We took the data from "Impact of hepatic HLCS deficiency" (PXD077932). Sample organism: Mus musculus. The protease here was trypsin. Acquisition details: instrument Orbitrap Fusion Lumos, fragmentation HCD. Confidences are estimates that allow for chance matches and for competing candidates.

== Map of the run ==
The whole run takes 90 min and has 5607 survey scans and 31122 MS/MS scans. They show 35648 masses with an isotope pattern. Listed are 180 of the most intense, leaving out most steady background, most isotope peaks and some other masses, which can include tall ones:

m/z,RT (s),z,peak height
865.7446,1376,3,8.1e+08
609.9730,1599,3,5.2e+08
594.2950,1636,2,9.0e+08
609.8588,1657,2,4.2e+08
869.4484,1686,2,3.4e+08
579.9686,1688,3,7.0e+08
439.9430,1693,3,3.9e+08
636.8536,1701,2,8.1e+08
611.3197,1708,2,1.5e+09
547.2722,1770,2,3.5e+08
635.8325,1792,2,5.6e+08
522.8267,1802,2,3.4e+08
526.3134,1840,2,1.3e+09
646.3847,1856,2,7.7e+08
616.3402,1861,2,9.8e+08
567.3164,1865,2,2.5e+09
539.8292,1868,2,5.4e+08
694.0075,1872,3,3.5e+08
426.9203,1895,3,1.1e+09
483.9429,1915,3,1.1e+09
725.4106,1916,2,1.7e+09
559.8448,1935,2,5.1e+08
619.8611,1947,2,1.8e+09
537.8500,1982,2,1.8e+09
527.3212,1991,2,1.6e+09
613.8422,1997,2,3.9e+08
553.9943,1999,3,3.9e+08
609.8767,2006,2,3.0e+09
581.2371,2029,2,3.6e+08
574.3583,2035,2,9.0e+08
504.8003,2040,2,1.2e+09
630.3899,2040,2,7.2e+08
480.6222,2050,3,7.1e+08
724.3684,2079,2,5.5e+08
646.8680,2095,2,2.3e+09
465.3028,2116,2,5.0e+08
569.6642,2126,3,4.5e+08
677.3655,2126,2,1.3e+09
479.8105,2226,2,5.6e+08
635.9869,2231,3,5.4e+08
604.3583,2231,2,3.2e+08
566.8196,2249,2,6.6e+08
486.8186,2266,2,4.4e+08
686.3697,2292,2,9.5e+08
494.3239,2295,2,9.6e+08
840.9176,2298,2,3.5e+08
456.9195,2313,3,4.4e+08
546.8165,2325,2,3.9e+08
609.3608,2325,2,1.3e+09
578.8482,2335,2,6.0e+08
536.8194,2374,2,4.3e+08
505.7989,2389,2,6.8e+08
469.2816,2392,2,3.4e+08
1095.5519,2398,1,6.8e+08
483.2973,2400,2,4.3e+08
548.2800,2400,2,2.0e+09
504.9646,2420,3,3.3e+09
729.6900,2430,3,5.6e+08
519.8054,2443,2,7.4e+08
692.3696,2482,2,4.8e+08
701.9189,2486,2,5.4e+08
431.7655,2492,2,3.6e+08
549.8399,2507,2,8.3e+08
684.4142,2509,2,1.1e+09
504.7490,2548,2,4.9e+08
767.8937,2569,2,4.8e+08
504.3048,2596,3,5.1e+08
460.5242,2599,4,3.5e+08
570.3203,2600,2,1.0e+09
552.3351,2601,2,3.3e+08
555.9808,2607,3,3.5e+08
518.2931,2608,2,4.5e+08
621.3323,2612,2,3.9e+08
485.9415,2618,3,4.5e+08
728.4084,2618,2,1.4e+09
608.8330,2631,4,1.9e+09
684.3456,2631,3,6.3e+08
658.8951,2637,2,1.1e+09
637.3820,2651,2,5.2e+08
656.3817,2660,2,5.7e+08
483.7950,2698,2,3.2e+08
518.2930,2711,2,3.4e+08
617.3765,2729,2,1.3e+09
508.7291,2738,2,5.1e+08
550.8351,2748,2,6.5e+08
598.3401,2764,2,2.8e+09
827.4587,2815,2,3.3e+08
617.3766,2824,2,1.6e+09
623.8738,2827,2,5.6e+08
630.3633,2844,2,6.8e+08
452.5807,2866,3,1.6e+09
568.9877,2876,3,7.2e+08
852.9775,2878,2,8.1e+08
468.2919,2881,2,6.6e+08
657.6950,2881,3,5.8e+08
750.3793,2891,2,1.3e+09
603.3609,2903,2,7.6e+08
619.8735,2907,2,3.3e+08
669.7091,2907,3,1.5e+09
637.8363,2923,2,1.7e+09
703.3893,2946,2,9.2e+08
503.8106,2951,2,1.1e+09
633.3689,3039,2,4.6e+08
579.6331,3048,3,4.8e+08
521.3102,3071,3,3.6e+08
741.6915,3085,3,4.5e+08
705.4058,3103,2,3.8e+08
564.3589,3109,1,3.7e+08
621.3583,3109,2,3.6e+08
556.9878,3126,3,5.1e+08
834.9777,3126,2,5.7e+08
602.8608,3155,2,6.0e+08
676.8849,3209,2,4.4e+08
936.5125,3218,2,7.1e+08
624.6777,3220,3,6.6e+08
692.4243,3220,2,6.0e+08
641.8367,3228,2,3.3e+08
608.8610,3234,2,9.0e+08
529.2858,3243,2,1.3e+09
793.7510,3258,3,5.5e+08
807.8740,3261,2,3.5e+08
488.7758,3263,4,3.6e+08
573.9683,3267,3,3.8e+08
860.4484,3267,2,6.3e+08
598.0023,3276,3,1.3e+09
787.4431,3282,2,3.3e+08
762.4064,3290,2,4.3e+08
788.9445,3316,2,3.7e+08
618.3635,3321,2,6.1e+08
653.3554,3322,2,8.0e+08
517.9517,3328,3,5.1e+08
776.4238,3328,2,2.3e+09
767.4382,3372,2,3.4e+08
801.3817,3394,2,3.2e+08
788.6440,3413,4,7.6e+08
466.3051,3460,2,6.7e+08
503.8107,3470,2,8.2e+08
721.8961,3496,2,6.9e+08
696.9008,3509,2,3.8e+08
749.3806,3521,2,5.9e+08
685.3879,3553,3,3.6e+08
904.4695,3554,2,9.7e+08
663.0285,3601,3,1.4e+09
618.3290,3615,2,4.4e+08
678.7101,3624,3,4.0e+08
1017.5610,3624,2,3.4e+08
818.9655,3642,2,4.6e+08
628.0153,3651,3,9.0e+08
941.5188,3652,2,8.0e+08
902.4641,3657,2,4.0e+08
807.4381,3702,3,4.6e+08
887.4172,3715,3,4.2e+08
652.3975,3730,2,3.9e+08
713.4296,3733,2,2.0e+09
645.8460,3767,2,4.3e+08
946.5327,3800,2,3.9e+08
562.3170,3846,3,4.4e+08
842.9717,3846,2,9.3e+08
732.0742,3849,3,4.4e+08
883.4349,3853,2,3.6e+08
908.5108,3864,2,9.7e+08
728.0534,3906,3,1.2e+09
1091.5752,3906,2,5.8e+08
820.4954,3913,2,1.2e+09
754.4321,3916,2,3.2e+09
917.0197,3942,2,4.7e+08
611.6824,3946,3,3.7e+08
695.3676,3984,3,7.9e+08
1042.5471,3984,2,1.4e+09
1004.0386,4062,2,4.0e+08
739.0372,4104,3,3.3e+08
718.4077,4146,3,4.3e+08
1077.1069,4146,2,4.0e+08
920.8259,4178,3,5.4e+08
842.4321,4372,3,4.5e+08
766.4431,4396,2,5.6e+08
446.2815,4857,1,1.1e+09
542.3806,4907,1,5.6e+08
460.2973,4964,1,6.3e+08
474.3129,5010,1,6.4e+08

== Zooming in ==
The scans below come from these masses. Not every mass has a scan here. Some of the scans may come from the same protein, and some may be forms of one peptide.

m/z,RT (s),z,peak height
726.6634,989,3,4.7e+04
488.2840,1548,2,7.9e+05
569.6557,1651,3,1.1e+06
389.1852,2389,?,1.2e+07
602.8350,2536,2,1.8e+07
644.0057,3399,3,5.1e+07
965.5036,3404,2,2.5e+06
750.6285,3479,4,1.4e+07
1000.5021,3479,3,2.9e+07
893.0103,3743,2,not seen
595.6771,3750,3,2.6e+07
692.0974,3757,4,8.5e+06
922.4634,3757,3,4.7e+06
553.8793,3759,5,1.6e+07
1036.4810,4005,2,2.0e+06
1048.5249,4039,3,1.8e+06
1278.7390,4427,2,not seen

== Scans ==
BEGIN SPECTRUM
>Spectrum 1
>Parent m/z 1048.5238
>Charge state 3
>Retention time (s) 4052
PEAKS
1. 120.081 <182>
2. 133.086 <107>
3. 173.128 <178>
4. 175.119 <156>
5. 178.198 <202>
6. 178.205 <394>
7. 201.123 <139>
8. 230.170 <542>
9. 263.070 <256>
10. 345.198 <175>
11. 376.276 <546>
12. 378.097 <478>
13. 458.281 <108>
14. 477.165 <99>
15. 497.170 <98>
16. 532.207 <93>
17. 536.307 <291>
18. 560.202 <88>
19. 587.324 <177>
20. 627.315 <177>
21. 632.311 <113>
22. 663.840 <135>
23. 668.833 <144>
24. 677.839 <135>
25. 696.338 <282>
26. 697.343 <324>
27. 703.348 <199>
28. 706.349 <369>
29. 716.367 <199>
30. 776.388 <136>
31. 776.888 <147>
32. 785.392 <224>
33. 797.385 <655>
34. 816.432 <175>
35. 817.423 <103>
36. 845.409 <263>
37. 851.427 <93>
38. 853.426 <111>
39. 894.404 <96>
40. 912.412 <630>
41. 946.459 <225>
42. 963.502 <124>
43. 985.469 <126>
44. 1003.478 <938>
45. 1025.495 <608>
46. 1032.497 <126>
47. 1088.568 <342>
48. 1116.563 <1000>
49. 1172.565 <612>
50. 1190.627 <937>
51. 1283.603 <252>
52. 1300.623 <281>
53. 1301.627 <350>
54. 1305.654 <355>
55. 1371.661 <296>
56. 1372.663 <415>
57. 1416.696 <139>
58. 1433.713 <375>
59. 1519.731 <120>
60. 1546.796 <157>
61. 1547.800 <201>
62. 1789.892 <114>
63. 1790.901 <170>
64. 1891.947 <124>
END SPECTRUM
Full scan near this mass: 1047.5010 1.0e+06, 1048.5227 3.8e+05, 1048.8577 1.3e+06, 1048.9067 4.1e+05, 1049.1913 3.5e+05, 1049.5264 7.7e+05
Sequence: [+229.1629]-DLEEETGLHTGWIQN[+0.9840]GGLFIASNQQR, probability 99%
From: Sarcosine dehydrogenase, mitochondrial (Sardh, Q99LB7)
Assigned peaks:
ion	m/z
imm(F)	120.081
y1	175.119
cleaved tag	230.170
b1	345.198
b2	458.281
b3	587.324
b9^2+	627.315
y5	632.311
b10-18^2+	668.833
b10^2+	677.839
b11-18^2+	697.343
y6	703.348
b11^2+	706.349
b4	716.367
y7	816.432
b5	845.409
b6	946.459
y8	963.502
b7-18	985.469
b7	1003.478
b17-18^2+	1025.495
a8	1088.568
b8	1116.563
y11	1190.627
y12	1305.654
y13-17	1416.696
y13	1433.713
y14	1546.796
y14 13C	1547.800
y16	1789.892
y16 13C	1790.901

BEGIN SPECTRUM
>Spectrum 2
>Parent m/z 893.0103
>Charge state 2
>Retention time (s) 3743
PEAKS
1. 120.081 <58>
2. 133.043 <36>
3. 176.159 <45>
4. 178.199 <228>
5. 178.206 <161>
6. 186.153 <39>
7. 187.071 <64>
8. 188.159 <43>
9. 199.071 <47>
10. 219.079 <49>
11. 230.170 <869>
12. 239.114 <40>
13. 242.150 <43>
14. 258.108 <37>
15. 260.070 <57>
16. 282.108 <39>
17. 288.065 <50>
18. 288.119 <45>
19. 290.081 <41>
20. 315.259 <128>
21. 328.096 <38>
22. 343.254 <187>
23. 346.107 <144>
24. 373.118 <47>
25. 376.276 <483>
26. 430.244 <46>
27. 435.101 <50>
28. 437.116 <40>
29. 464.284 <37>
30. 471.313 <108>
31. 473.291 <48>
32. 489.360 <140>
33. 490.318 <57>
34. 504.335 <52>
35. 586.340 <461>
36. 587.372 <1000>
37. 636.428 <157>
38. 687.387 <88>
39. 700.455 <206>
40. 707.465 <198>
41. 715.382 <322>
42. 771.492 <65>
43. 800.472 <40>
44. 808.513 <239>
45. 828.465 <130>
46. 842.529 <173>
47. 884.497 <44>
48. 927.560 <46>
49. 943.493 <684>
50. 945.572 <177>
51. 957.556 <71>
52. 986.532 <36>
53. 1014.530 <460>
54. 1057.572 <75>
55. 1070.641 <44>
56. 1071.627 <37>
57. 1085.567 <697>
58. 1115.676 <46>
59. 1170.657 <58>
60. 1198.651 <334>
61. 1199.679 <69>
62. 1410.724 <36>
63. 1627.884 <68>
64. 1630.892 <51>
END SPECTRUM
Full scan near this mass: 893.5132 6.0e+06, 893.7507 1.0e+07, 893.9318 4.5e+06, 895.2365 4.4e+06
Sequence: [+229.1629]-LQDEIDAALPNK[+229.1629], probability 99%
From: Cytochrome P450 3A13 (Cyp3a13, Q64464)
Assigned peaks:
ion	m/z
internal-DA	187.071
cleaved tag	230.170
internal-DAA	258.108
a1	315.259
b1	343.254
y1	376.276
b2	471.313
y2-17	473.291
y2	490.318
b3	586.340
y3	587.372
a4	687.387
y4	700.455
b4	715.382
y5	771.492
a5	800.472
b5	828.465
y6	842.529
p-17^2+	884.497
b6	943.493
y7	957.556
a7	986.532
b7	1014.530
a8	1057.572
y8	1070.641
b8	1085.567
a9	1170.657
b9	1198.651
y9	1199.679

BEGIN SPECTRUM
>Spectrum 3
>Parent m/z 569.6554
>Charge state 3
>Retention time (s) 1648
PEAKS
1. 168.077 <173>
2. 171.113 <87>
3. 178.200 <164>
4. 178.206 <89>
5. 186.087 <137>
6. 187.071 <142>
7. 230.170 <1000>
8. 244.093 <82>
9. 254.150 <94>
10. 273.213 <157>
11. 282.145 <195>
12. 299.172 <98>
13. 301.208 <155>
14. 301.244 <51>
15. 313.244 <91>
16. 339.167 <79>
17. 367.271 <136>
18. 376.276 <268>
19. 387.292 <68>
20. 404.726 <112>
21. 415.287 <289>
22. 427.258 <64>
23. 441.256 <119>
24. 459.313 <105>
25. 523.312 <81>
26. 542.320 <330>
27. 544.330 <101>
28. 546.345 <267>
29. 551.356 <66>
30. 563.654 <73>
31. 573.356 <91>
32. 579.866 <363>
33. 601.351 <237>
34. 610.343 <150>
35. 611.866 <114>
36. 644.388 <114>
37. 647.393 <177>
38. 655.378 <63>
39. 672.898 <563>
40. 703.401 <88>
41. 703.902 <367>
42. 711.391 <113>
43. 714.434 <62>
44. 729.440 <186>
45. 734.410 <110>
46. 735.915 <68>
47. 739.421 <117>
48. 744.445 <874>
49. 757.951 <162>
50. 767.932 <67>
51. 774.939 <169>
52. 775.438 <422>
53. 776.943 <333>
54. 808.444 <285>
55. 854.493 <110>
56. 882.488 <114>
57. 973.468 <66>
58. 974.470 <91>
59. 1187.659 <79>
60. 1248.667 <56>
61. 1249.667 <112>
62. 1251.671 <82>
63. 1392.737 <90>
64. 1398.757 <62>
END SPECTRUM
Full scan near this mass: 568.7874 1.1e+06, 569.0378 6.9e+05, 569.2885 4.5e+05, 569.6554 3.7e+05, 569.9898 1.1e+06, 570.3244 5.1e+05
Sequence: QGLGEGK[+229.1629]PTSM[+15.9949]K[+229.1629], probability 99%
From: Cytochrome P450 3A13 (Cyp3a13, Q64464)
Assigned peaks:
ion	m/z
b2-18	168.077
b2	186.087
cleaved tag	230.170
b3-17	282.145
b3	299.172
b4-17	339.167
y1	376.276
y5^2+	404.726
b7-18^2+	441.256
y2-64	459.313
y2	523.312
y3-64	546.345
p-18^3+	563.654
y7-64^2+	579.866
y3	610.343
y7^2+	611.866
y4-64	647.393
y4	711.391
y5-64	744.445
y5	808.444
b7-17	882.488

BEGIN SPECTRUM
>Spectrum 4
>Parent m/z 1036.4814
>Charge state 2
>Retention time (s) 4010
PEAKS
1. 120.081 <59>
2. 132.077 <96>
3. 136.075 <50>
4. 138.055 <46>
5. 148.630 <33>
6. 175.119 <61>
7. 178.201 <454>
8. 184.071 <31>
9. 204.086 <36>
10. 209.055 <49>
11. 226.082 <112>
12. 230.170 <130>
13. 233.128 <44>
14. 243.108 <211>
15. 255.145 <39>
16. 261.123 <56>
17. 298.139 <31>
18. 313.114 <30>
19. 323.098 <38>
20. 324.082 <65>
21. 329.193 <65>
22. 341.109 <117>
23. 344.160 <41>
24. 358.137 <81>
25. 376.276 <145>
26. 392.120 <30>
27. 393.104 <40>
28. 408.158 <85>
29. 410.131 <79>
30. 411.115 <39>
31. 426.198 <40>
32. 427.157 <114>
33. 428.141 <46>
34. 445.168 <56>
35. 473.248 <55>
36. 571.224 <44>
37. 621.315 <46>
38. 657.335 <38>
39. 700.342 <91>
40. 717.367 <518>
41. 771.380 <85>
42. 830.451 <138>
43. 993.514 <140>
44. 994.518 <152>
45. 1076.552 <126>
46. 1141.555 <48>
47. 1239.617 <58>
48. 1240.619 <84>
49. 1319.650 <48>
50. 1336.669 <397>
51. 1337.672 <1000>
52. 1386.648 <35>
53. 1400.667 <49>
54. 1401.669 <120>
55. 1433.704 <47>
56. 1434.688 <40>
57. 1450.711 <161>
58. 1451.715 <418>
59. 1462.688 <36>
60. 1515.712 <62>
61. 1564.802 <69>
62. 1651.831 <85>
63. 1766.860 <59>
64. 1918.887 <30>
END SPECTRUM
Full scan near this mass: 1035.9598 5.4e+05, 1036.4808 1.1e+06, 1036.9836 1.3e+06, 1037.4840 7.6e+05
Sequence: NQDSINPYM[+15.9949]YLPFGSGPR, probability 98%
From: Cytochrome P450 3A13 (Cyp3a13, Q64464)
Assigned peaks:
ion	m/z
imm(F)	120.081
imm(Y)	136.075
y1	175.119
b2-17	226.082
b2	243.108
y2-17	255.145
y3	329.193
b3-17	341.109
b3	358.137
internal-PYM[+15.9949]	408.158
b4-18	427.157
b4-17	428.141
b4	445.168
y5	473.248
internal-PYM[+15.9949]Y	571.224
y7-17	700.342
y7	717.367
y8	830.451
y9	993.514
y9 13C	994.518
y10-64	1076.552
y11-64	1239.617
y11-64 13C	1240.619
y12-64	1336.669
y12	1400.667
y13-64	1450.711

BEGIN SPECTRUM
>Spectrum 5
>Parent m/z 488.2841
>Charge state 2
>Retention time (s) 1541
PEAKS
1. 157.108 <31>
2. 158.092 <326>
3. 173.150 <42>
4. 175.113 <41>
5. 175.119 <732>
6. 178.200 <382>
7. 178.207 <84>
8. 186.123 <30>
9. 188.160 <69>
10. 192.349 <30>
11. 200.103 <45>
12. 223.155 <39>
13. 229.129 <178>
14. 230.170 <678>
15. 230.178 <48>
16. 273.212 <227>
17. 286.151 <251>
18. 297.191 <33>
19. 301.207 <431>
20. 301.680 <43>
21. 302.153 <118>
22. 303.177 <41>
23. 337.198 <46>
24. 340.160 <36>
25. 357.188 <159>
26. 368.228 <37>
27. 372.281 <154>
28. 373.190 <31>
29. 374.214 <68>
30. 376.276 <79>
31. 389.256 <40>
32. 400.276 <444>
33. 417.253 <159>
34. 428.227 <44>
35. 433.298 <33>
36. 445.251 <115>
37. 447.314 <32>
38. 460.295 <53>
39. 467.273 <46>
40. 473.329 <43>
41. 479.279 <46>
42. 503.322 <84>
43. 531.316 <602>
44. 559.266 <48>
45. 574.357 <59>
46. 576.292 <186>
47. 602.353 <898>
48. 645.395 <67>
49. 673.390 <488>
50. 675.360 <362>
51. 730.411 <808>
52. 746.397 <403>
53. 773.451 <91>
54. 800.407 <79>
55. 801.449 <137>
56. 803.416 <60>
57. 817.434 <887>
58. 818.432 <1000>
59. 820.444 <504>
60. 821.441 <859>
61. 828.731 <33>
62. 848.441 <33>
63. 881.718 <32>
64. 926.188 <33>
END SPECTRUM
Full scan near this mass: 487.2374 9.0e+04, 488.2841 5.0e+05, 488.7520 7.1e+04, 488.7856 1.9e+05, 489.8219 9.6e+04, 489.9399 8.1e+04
Sequence: [+229.1629]-AVMAAGAR, probability 99%
From: Sarcosine dehydrogenase, mitochondrial (Sardh, Q99LB7)
Assigned peaks:
ion	m/z
y1-18	157.108
y1-17	158.092
y1	175.119
internal-AAG	200.103
y2-17	229.129
cleaved tag	230.170
a1	273.212
y3-17	286.151
b1	301.207
internal-VMA	302.153
y3	303.177
y4-17	357.188
a2	372.281
internal-VMAA	373.190
y4	374.214
b2	400.276
y5-17	428.227
y5	445.251
p-18^2+	479.279
a3	503.322
b3	531.316
y6-17	559.266
a4	574.357
y6	576.292
b4	602.353
a5	645.395
b5	673.390
y7	675.360
b6	730.411
a7	773.451
b7	801.449

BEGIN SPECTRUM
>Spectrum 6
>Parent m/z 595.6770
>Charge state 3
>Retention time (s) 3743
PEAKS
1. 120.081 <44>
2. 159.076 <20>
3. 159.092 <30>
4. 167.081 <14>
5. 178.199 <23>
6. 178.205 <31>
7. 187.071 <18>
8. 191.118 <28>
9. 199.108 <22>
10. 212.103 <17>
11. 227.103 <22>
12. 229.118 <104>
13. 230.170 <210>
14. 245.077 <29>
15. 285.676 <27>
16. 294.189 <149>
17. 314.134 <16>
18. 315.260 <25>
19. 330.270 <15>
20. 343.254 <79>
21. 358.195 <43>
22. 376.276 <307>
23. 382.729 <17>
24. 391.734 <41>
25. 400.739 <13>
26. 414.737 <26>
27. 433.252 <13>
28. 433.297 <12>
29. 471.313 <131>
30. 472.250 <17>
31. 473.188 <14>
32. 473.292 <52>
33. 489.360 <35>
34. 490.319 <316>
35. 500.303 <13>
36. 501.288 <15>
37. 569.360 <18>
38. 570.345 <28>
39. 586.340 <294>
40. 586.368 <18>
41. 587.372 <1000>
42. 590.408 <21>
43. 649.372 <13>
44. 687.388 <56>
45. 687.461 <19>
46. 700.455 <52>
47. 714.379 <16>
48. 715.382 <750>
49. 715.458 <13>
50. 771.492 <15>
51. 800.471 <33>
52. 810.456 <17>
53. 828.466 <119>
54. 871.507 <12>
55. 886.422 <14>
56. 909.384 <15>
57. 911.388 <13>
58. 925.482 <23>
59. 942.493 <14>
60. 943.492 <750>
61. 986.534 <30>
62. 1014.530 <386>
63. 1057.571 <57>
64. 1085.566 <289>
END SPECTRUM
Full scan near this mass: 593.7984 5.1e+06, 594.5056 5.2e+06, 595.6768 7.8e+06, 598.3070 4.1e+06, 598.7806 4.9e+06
The same neutral mass as scan 2, in a different charge state and at about the same time. Shared peaks include that scan's b6, b7, b8, y1, y2, y3, y4 and y5.
Sequence: [+229.1629]-LQDEIDAALPNK[+229.1629], probability 99%
From: Cytochrome P450 3A13 (Cyp3a13, Q64464)
Assigned peaks:
ion	m/z
internal-DA-28	159.076
internal-DA	187.071
internal-PN	212.103
internal-ID	229.118
cleaved tag	230.170
internal-DE	245.077
y3-17^2+	285.676
y3^2+	294.189
a1	315.260
b1	343.254
y1	376.276
b2	471.313
internal-DEID	473.188
y2-17	473.292
y2	490.319
y3-18	569.360
y3-17	570.345
b3	586.340
y3	587.372
a4	687.388
y4	700.455
b4	715.382
y5	771.492
a5	800.471
b5-18	810.456
b5	828.466
b6-18	925.482
b6	943.492
a7	986.534
b7	1014.530
a8	1057.571
b8	1085.566

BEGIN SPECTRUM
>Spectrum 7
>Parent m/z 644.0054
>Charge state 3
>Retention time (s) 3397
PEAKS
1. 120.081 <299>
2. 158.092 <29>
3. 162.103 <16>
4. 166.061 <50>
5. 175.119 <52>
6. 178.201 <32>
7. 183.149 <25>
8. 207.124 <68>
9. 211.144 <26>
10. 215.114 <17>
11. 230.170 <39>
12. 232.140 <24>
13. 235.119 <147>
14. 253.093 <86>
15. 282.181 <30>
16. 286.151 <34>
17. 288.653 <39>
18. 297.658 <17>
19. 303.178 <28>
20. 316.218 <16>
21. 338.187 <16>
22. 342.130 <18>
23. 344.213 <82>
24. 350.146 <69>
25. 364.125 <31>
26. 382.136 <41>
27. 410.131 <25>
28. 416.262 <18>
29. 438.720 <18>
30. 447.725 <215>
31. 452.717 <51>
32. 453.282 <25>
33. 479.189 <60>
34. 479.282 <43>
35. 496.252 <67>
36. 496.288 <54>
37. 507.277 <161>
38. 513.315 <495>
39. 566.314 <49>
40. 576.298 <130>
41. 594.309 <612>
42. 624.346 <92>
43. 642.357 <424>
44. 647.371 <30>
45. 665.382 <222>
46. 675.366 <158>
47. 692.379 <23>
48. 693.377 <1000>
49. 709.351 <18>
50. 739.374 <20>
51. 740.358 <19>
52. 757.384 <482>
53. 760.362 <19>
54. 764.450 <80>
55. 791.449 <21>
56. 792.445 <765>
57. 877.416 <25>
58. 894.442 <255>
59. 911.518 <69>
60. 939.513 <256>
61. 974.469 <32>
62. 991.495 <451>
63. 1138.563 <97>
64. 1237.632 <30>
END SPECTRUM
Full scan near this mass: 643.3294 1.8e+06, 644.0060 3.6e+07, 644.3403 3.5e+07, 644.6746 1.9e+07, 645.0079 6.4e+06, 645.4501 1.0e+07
Sequence: [+229.1629]-NYSVVFPHDEPLAGR, probability 99%
From: Sarcosine dehydrogenase, mitochondrial (Sardh, Q99LB7)
Assigned peaks:
ion	m/z
imm(F)	120.081
y1-17	158.092
y1	175.119
internal-PL-28	183.149
internal-PH-28	207.124
internal-PL	211.144
y2-17	215.114
cleaved tag	230.170
y2	232.140
internal-PH	235.119
internal-HD	253.093
internal-PLA	282.181
y3-17	286.151
y3	303.178
a1	316.218
internal-DEP	342.130
b1	344.213
internal-PHD	350.146
internal-HDE-18	364.125
internal-HDE	382.136
y4	416.262
y8-18^2+	438.720
y8^2+	447.725
internal-PHDE	479.189
a2	479.282
y9^2+	496.252
y5-17	496.288
b2	507.277
y5	513.315
a3	566.314
b3-18	576.298
b3	594.309
y6-18	624.346
y6	642.357
a4	665.382
b4-18	675.366
b4	693.377
b10^2+	709.351
y7-18	739.374
y7-17	740.358
y7	757.384
a5	764.450
b5	792.445
y8-17	877.416
y8	894.442
a6	911.518
b6	939.513
y9-17	974.469
y9	991.495
y10	1138.563
y11	1237.632

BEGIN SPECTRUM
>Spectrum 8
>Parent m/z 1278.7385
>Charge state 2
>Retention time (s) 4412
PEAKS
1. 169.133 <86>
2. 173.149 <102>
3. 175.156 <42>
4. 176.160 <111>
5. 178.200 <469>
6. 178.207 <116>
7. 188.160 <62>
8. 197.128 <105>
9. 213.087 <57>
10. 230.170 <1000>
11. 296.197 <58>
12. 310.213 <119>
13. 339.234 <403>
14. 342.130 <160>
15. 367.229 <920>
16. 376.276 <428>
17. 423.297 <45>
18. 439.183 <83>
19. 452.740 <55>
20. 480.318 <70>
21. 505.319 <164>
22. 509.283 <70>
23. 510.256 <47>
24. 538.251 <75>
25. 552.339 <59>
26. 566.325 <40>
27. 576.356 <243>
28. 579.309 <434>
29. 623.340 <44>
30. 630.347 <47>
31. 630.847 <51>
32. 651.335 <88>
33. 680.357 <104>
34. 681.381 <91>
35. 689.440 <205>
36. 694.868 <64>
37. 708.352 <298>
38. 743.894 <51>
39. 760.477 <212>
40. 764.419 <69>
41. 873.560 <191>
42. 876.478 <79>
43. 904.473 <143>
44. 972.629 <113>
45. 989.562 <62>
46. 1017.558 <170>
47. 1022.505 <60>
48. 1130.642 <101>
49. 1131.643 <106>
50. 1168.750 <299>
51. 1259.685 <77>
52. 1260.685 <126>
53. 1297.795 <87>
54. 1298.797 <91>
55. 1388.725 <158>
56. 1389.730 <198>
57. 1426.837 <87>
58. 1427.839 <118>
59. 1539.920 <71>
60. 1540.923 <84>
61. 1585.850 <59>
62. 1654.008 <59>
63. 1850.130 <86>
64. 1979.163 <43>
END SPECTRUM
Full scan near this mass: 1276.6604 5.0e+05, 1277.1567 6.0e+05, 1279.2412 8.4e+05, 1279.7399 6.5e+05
Sequence: [+229.1629]-HPDEPVLLEEPVVLALAEK[+229.1629], probability 99%
From: Aldo-keto reductase family 1 member A1 (Akr1a1, Q9JII6)
Assigned peaks:
ion	m/z
internal-PV-28	169.133
internal-PV	197.128
internal-PD	213.087
cleaved tag	230.170
internal-PVV	296.197
internal-PVL	310.213
a1	339.234
internal-PDE	342.130
b1	367.229
y1	376.276
internal-PVLL	423.297
internal-PDEP	439.183
internal-PVVLA	480.318
y2	505.319
internal-PDEPV	538.251
internal-PVLLE	552.339
y3	576.356
b3	579.309
b9^2+	630.347
b9^2+ 13C	630.847
internal-PDEPVL	651.335
a4	680.357
internal-PVLLEE	681.381
y4	689.440
b10^2+	694.868
b4	708.352
y5	760.477
y6	873.560
a6	876.478
b6	904.473
y7	972.629
a7	989.562
b7	1017.558
b8	1130.642
b8 13C	1131.643
y9	1168.750
b9	1259.685
y10	1297.795
y10 13C	1298.797
b10	1388.725
b10 13C	1389.730
y11	1426.837
y11 13C	1427.839
y12	1539.920
y12 13C	1540.923

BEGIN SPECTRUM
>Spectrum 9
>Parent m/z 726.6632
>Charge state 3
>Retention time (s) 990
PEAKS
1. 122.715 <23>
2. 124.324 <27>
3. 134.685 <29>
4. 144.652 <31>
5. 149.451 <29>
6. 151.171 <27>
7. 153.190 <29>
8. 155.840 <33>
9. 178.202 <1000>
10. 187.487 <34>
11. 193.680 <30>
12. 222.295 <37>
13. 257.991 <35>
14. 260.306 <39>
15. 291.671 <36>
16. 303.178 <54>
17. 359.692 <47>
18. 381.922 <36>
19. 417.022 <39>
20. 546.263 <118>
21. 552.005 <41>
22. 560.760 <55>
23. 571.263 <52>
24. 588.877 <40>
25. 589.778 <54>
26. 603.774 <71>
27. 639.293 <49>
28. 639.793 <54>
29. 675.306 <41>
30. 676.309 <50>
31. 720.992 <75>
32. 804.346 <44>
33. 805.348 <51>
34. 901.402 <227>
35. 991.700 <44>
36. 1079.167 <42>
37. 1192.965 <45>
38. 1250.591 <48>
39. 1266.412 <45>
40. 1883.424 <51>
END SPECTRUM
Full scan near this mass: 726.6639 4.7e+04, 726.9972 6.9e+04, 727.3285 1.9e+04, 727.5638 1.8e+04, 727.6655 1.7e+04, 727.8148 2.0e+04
Sequence: [+229.1629]-RESDESGESAPEEGGEGAR, probability 90%
From: Autophagy-related protein 9A (Atg9a, Q68FE2)
Assigned peaks:
ion	m/z
y3	303.178
y6	546.263
b9^2+	603.774
b10^2+	639.293
b10^2+ 13C	639.793
y7	675.306
p-17^3+	720.992
y8	804.346
y9	901.402

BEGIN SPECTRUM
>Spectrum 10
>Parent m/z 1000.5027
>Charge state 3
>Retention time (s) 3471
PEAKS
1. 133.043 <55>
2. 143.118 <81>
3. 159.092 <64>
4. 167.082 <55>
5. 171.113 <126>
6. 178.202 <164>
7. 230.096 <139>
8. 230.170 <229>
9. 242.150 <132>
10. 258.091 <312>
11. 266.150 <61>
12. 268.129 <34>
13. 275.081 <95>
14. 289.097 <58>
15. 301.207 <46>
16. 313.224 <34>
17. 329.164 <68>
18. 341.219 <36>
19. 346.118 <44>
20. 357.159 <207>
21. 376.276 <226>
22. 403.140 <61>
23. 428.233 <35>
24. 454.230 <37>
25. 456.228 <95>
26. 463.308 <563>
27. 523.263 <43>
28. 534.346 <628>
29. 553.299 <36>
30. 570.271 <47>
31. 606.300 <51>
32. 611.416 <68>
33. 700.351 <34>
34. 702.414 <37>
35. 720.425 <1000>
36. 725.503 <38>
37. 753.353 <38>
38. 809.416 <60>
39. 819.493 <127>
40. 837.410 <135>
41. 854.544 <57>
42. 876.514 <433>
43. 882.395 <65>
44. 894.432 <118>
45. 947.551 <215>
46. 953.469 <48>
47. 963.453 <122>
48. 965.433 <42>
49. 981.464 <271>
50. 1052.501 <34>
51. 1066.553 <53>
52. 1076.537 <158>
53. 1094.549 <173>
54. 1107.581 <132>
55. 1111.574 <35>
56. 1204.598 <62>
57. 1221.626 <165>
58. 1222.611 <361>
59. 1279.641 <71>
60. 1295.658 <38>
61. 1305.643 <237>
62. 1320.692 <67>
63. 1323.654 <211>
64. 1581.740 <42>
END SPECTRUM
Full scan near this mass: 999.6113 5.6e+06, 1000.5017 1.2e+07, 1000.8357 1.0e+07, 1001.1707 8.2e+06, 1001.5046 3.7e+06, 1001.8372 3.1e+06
Sequence: VAAVETEHGSIQTPC[+57.0215]VVNC[+57.0215]AGVWASK[+229.1629], probability 99%
From: Sarcosine dehydrogenase, mitochondrial (Sardh, Q99LB7)
Assigned peaks:
ion	m/z
imm(C(cam))	133.043
a2	143.118
imm(W)	159.092
b2	171.113
internal-PC[+57.0215]-28	230.096
cleaved tag	230.170
b3	242.150
internal-PC[+57.0215]	258.091
internal-NC[+57.0215]	275.081
internal-C[+57.0215]AG	289.097
a4	313.224
b4	341.219
internal-NC[+57.0215]A	346.118
internal-PC[+57.0215]V	357.159
y1	376.276
internal-NC[+57.0215]AG	403.140
internal-PC[+57.0215]VV	456.228
y2	463.308
y3	534.346
b6-18	553.299
internal-PC[+57.0215]VVN	570.271
b7	700.351
y4-18	702.414
y4	720.425
a8	809.416
y5	819.493
b8	837.410
y6	876.514
b9	894.432
y7	947.551
a10	953.469
b10-18	963.453
b10	981.464
a11	1066.553
b11-18	1076.537
b11	1094.549
y8	1107.581
b12-18	1204.598
y9	1221.626
b12	1222.611
a13	1295.658
b13-18	1305.643
y10	1320.692
b13	1323.654

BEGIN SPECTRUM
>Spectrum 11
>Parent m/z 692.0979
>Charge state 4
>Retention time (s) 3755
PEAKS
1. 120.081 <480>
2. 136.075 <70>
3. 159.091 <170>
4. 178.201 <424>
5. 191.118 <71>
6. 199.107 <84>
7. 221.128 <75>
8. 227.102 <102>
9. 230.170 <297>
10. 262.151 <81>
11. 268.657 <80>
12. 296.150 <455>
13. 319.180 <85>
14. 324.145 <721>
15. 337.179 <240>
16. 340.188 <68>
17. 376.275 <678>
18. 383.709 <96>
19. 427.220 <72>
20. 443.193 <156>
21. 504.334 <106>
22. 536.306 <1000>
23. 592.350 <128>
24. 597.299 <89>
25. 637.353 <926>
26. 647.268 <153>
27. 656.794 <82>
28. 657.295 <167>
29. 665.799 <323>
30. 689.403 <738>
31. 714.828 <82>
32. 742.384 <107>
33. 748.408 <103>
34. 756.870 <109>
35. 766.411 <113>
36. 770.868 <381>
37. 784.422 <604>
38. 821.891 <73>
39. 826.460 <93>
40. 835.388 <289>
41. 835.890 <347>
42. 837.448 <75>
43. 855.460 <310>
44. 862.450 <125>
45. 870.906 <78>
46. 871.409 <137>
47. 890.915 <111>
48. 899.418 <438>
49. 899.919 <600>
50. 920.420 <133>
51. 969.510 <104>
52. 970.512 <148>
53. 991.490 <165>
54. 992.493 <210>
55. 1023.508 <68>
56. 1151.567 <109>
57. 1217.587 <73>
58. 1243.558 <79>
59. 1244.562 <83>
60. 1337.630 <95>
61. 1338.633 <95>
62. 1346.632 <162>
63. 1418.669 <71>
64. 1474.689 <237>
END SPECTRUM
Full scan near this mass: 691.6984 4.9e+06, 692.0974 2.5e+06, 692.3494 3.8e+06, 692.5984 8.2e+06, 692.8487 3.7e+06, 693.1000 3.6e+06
Sequence: HWHADLRPDDSPLEAGLAFTC[+57.0215]K[+229.1629], probability 99%
From: Sarcosine dehydrogenase, mitochondrial (Sardh, Q99LB7)
Assigned peaks:
ion	m/z
imm(F)	120.081
imm(W)	159.091
cleaved tag	230.170
y2^2+	268.657
a2	296.150
y3^2+	319.180
b2	324.145
internal-PLE	340.188
y1	376.275
y4-18^2+	383.709
internal-SPLE	427.220
b3-18	443.193
y2	536.306
y3	637.353
b5	647.268
b11-18^2+	656.794
b11^2+	665.799
y4-18	766.411
b13^2+	770.868
y4	784.422
b14^2+	835.388
b14^2+ 13C	835.890
y5-18	837.448
y5	855.460
b15^2+	870.906
b15^2+ 13C	871.409
b16^2+	899.418
b16^2+ 13C	899.919
b10	1243.558
b10 13C	1244.562

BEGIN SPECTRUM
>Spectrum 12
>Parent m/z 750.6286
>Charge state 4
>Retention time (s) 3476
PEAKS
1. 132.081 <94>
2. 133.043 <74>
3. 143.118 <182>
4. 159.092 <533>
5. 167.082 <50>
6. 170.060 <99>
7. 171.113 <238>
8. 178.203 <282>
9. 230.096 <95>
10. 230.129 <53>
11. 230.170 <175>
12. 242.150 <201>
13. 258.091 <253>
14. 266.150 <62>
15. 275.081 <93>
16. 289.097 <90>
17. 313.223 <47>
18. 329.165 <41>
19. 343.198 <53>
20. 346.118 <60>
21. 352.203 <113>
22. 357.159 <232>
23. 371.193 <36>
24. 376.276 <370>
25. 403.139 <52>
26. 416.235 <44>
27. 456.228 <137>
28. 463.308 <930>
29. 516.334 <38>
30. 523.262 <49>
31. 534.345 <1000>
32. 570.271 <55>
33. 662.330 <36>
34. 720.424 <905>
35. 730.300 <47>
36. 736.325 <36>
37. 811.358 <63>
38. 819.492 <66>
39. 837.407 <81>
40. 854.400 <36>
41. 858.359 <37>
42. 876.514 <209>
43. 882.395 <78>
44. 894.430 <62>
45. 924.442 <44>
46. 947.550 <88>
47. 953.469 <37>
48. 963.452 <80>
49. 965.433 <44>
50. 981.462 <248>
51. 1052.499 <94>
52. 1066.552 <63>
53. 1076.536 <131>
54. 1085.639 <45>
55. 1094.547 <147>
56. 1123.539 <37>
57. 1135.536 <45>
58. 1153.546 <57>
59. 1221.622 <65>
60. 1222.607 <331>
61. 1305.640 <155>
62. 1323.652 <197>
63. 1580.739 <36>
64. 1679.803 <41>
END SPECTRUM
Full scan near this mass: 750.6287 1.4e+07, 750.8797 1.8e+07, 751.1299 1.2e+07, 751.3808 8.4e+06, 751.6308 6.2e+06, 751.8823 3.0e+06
Same neutral mass as scan 10, at another charge and at about the same time. The peaks in common include scan 10's y1, y2, y3, y4, y5, y6, y7 and y9.
Sequence: VAAVETEHGSIQTPC[+57.0215]VVNC[+57.0215]AGVWASK[+229.1629], probability 99%
From: Sarcosine dehydrogenase, mitochondrial (Sardh, Q99LB7)
Assigned peaks:
ion	m/z
imm(C(cam))	133.043
a2	143.118
imm(W)	159.092
b2	171.113
internal-PC[+57.0215]-28	230.096
cleaved tag	230.170
b3	242.150
internal-PC[+57.0215]	258.091
internal-NC[+57.0215]	275.081
internal-C[+57.0215]AG	289.097
internal-IQT	343.198
internal-NC[+57.0215]A	346.118
y4-17^2+	352.203
internal-PC[+57.0215]V	357.159
internal-AAVE	371.193
y1	376.276
internal-NC[+57.0215]AG	403.139
internal-PC[+57.0215]VV	456.228
y2	463.308
y3-18	516.334
y3	534.345
internal-PC[+57.0215]VVN	570.271
b13^2+	662.330
y4	720.424
internal-PC[+57.0215]VVNC[+57.0215]	730.300
y5	819.492
b8	837.407
y6	876.514
b9	894.430
y7	947.550
a10	953.469
b10-18	963.452
b10	981.462
a11	1066.552
b11-18	1076.536
b11	1094.547
y9	1221.622
b12	1222.607
b13-18	1305.640
b13	1323.652
b15	1580.739
b16	1679.803

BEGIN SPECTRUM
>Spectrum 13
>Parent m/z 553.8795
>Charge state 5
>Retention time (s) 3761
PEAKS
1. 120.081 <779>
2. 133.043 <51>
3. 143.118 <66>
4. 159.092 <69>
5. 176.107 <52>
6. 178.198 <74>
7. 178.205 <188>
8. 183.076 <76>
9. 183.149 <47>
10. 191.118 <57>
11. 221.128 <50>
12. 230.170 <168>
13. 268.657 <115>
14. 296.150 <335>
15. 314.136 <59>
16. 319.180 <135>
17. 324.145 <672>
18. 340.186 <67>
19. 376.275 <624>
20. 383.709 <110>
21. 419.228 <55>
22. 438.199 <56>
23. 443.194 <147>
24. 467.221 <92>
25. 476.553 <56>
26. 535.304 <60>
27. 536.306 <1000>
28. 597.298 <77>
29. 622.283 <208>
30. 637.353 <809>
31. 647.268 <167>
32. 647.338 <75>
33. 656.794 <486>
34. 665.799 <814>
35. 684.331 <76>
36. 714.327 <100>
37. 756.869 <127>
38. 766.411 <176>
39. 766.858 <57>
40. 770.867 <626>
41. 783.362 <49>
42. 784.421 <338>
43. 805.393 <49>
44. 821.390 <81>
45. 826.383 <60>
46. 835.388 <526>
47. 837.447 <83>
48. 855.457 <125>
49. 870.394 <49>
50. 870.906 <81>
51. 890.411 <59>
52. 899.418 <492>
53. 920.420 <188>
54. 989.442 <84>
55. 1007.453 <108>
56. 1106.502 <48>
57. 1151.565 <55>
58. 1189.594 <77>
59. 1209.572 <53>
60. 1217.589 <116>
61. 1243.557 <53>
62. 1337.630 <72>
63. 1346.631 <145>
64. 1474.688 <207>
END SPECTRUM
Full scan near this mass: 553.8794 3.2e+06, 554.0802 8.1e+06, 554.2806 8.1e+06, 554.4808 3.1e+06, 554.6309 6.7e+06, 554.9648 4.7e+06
The same neutral mass as scan 11, at another charge and at about the same time. Recurring here: scan 11's b16^2+, y1, y2, y2^2+, y3, y3^2+, y4 and y5.
Sequence: HWHADLRPDDSPLEAGLAFTC[+57.0215]K[+229.1629], probability 99%
From: Sarcosine dehydrogenase, mitochondrial (Sardh, Q99LB7)
Assigned peaks:
ion	m/z
imm(F)	120.081
imm(C(cam))	133.043
imm(W)	159.092
cleaved tag	230.170
y2^2+	268.657
a2	296.150
y3^2+	319.180
b2	324.145
internal-PLE	340.186
y1	376.275
y4-18^2+	383.709
y5-18^2+	419.228
b3-18	443.194
b12^3+	476.553
y2	536.306
b10^2+	622.283
y3	637.353
b5	647.268
b11-18^2+	656.794
b11^2+	665.799
b12^2+	714.327
y4-18	766.411
b13^2+	770.867
y4	784.421
b14-18^2+	826.383
b14^2+	835.388
y5-18	837.447
y5	855.457
b15^2+	870.906
b16-18^2+	890.411
b16^2+	899.418
b10	1243.557

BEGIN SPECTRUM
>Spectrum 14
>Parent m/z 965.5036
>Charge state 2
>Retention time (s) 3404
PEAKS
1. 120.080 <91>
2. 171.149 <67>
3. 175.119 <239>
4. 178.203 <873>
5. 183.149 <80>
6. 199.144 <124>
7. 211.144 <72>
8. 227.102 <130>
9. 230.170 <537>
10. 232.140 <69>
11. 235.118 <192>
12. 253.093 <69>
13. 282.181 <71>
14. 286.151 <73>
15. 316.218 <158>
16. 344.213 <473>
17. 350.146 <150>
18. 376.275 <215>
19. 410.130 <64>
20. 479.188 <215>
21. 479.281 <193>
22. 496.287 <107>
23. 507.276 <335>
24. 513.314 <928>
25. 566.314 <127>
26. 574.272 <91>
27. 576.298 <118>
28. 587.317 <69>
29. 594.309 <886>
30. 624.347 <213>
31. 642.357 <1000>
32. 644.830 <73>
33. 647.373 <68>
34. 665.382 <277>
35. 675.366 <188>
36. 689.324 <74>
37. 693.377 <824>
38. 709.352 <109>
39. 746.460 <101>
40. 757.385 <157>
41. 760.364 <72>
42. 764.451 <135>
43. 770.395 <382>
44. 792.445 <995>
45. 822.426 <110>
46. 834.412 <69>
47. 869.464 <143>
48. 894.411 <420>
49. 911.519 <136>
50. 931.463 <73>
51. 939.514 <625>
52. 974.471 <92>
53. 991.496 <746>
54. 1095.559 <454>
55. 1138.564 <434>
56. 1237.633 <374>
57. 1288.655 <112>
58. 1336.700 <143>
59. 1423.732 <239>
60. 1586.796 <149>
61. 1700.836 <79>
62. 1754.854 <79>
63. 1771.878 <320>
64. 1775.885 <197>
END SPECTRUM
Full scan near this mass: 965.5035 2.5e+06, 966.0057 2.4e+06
Same neutral mass as scan 7, at another charge and at about the same time. The peaks in common include scan 7's y1, y2, y5, y6, y7, y9, y10 and y11.
Sequence: [+229.1629]-NYSVVFPHDEPLAGR, probability 99%
From: Sarcosine dehydrogenase, mitochondrial (Sardh, Q99LB7)
Assigned peaks:
ion	m/z
imm(F)	120.080
internal-VV-28	171.149
y1	175.119
internal-PL-28	183.149
internal-VV	199.144
internal-PL	211.144
internal-EP	227.102
cleaved tag	230.170
y2	232.140
internal-PH	235.118
internal-HD	253.093
internal-PLA	282.181
y3-17	286.151
a1	316.218
b1	344.213
internal-PHD	350.146
internal-PHDE	479.188
a2	479.281
y5-17	496.287
b2	507.276
y5	513.314
a3	566.314
b3-18	576.298
b8^2+	587.317
b3	594.309
y6-18	624.347
y6	642.357
b9^2+	644.830
a4	665.382
b4-18	675.366
internal-PHDEPL	689.324
b4	693.377
b10^2+	709.352
y7	757.385
a5	764.451
b5	792.445
a6	911.519
b6	939.514
y9-17	974.471
y9	991.496
y10	1138.564
y11	1237.633
b9	1288.655
y12	1336.700
y13	1423.732
y14	1586.796

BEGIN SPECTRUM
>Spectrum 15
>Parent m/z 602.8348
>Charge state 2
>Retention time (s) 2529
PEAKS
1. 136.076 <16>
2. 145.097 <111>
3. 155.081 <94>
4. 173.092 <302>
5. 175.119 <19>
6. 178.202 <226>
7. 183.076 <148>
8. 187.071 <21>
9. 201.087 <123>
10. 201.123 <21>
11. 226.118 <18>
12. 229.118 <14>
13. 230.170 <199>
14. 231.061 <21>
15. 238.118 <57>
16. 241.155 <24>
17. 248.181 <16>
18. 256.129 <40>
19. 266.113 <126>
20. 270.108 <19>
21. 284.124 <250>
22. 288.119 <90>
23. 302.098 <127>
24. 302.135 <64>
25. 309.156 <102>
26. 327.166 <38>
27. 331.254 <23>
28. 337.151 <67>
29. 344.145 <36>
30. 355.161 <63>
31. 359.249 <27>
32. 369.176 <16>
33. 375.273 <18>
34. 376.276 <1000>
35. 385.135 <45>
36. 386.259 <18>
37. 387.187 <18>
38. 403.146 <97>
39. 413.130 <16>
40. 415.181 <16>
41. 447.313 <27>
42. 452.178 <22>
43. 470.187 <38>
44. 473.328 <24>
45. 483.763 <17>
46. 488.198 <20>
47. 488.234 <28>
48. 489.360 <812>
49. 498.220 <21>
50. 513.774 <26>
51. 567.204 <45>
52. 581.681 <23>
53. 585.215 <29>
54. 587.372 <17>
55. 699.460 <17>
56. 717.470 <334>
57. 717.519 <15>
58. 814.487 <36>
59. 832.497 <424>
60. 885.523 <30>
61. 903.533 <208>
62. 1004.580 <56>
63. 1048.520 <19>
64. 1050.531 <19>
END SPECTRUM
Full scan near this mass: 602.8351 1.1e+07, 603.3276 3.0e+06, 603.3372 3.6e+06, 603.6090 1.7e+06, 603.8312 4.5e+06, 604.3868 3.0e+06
Sequence: EATADDLIK[+229.1629], probability 99%
From: DNA damage-binding protein 1 (Ddb1, Q3U1J4)
Assigned peaks:
ion	m/z
a2	173.092
b2-18	183.076
internal-AD	187.071
b2	201.087
internal-DL-28	201.123
internal-DL	229.118
cleaved tag	230.170
internal-DD	231.061
internal-TAD-18	270.108
b3-18	284.124
internal-TAD	288.119
internal-ADD	302.098
b3	302.135
internal-DDL	344.145
b4-18	355.161
y1-17	359.249
y1	376.276
internal-TADD	403.146
internal-ADDL	415.181
b5-18	470.187
b5	488.198
y2	489.360
b6-18	585.215
y4-18	699.460
y4	717.470
y5-18	814.487
y5	832.497
y6-18	885.523
y6	903.533
y7	1004.580

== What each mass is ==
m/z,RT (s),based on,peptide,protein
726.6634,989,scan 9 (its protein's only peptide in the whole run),[+229.1629]-RESDESGESAPEEGGEGAR,Atg9a (rests on one peptide)
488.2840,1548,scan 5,[+229.1629]-AVMAAGAR,Sardh
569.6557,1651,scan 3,QGLGEGK[+229.1629]PTSM[+15.9949]K[+229.1629],Cyp3a13
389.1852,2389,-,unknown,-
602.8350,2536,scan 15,EATADDLIK[+229.1629],Ddb1
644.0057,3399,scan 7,[+229.1629]-NYSVVFPHDEPLAGR,Sardh
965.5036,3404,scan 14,[+229.1629]-NYSVVFPHDEPLAGR,Sardh
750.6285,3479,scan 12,VAAVETEHGSIQTPC[+57.0215]VVNC[+57.0215]AGVWASK[+229.1629],Sardh
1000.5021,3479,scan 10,VAAVETEHGSIQTPC[+57.0215]VVNC[+57.0215]AGVWASK[+229.1629],Sardh
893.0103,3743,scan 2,[+229.1629]-LQDEIDAALPNK[+229.1629],Cyp3a13
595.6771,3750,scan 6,[+229.1629]-LQDEIDAALPNK[+229.1629],Cyp3a13
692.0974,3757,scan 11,HWHADLRPDDSPLEAGLAFTC[+57.0215]K[+229.1629],Sardh
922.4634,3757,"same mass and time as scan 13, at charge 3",HWHADLRPDDSPLEAGLAFTC[+57.0215]K[+229.1629],Sardh
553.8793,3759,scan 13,HWHADLRPDDSPLEAGLAFTC[+57.0215]K[+229.1629],Sardh
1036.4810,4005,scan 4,NQDSINPYM[+15.9949]YLPFGSGPR,Cyp3a13
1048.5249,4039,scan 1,[+229.1629]-DLEEETGLHTGWIQN[+0.9840]GGLFIASNQQR,Sardh
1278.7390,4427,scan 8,[+229.1629]-HPDEPVLLEEPVVLALAEK[+229.1629],Akr1a1

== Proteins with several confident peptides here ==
- Scans 1, 5, 7, 10, 11, 12, 13 and 14: 5 peptides of Sarcosine dehydrogenase, mitochondrial (Sardh, Q99LB7). These scans cover residues 137-162, 253-278, 468-482, 751-758 and 780-801 of its 919 residues.
- Scans 2, 3, 4 and 6: 3 peptides of Cytochrome P450 3A13 (Cyp3a13, Q64464). These scans cover residues 162-173, 331-342 and 423-440 of its 503 residues.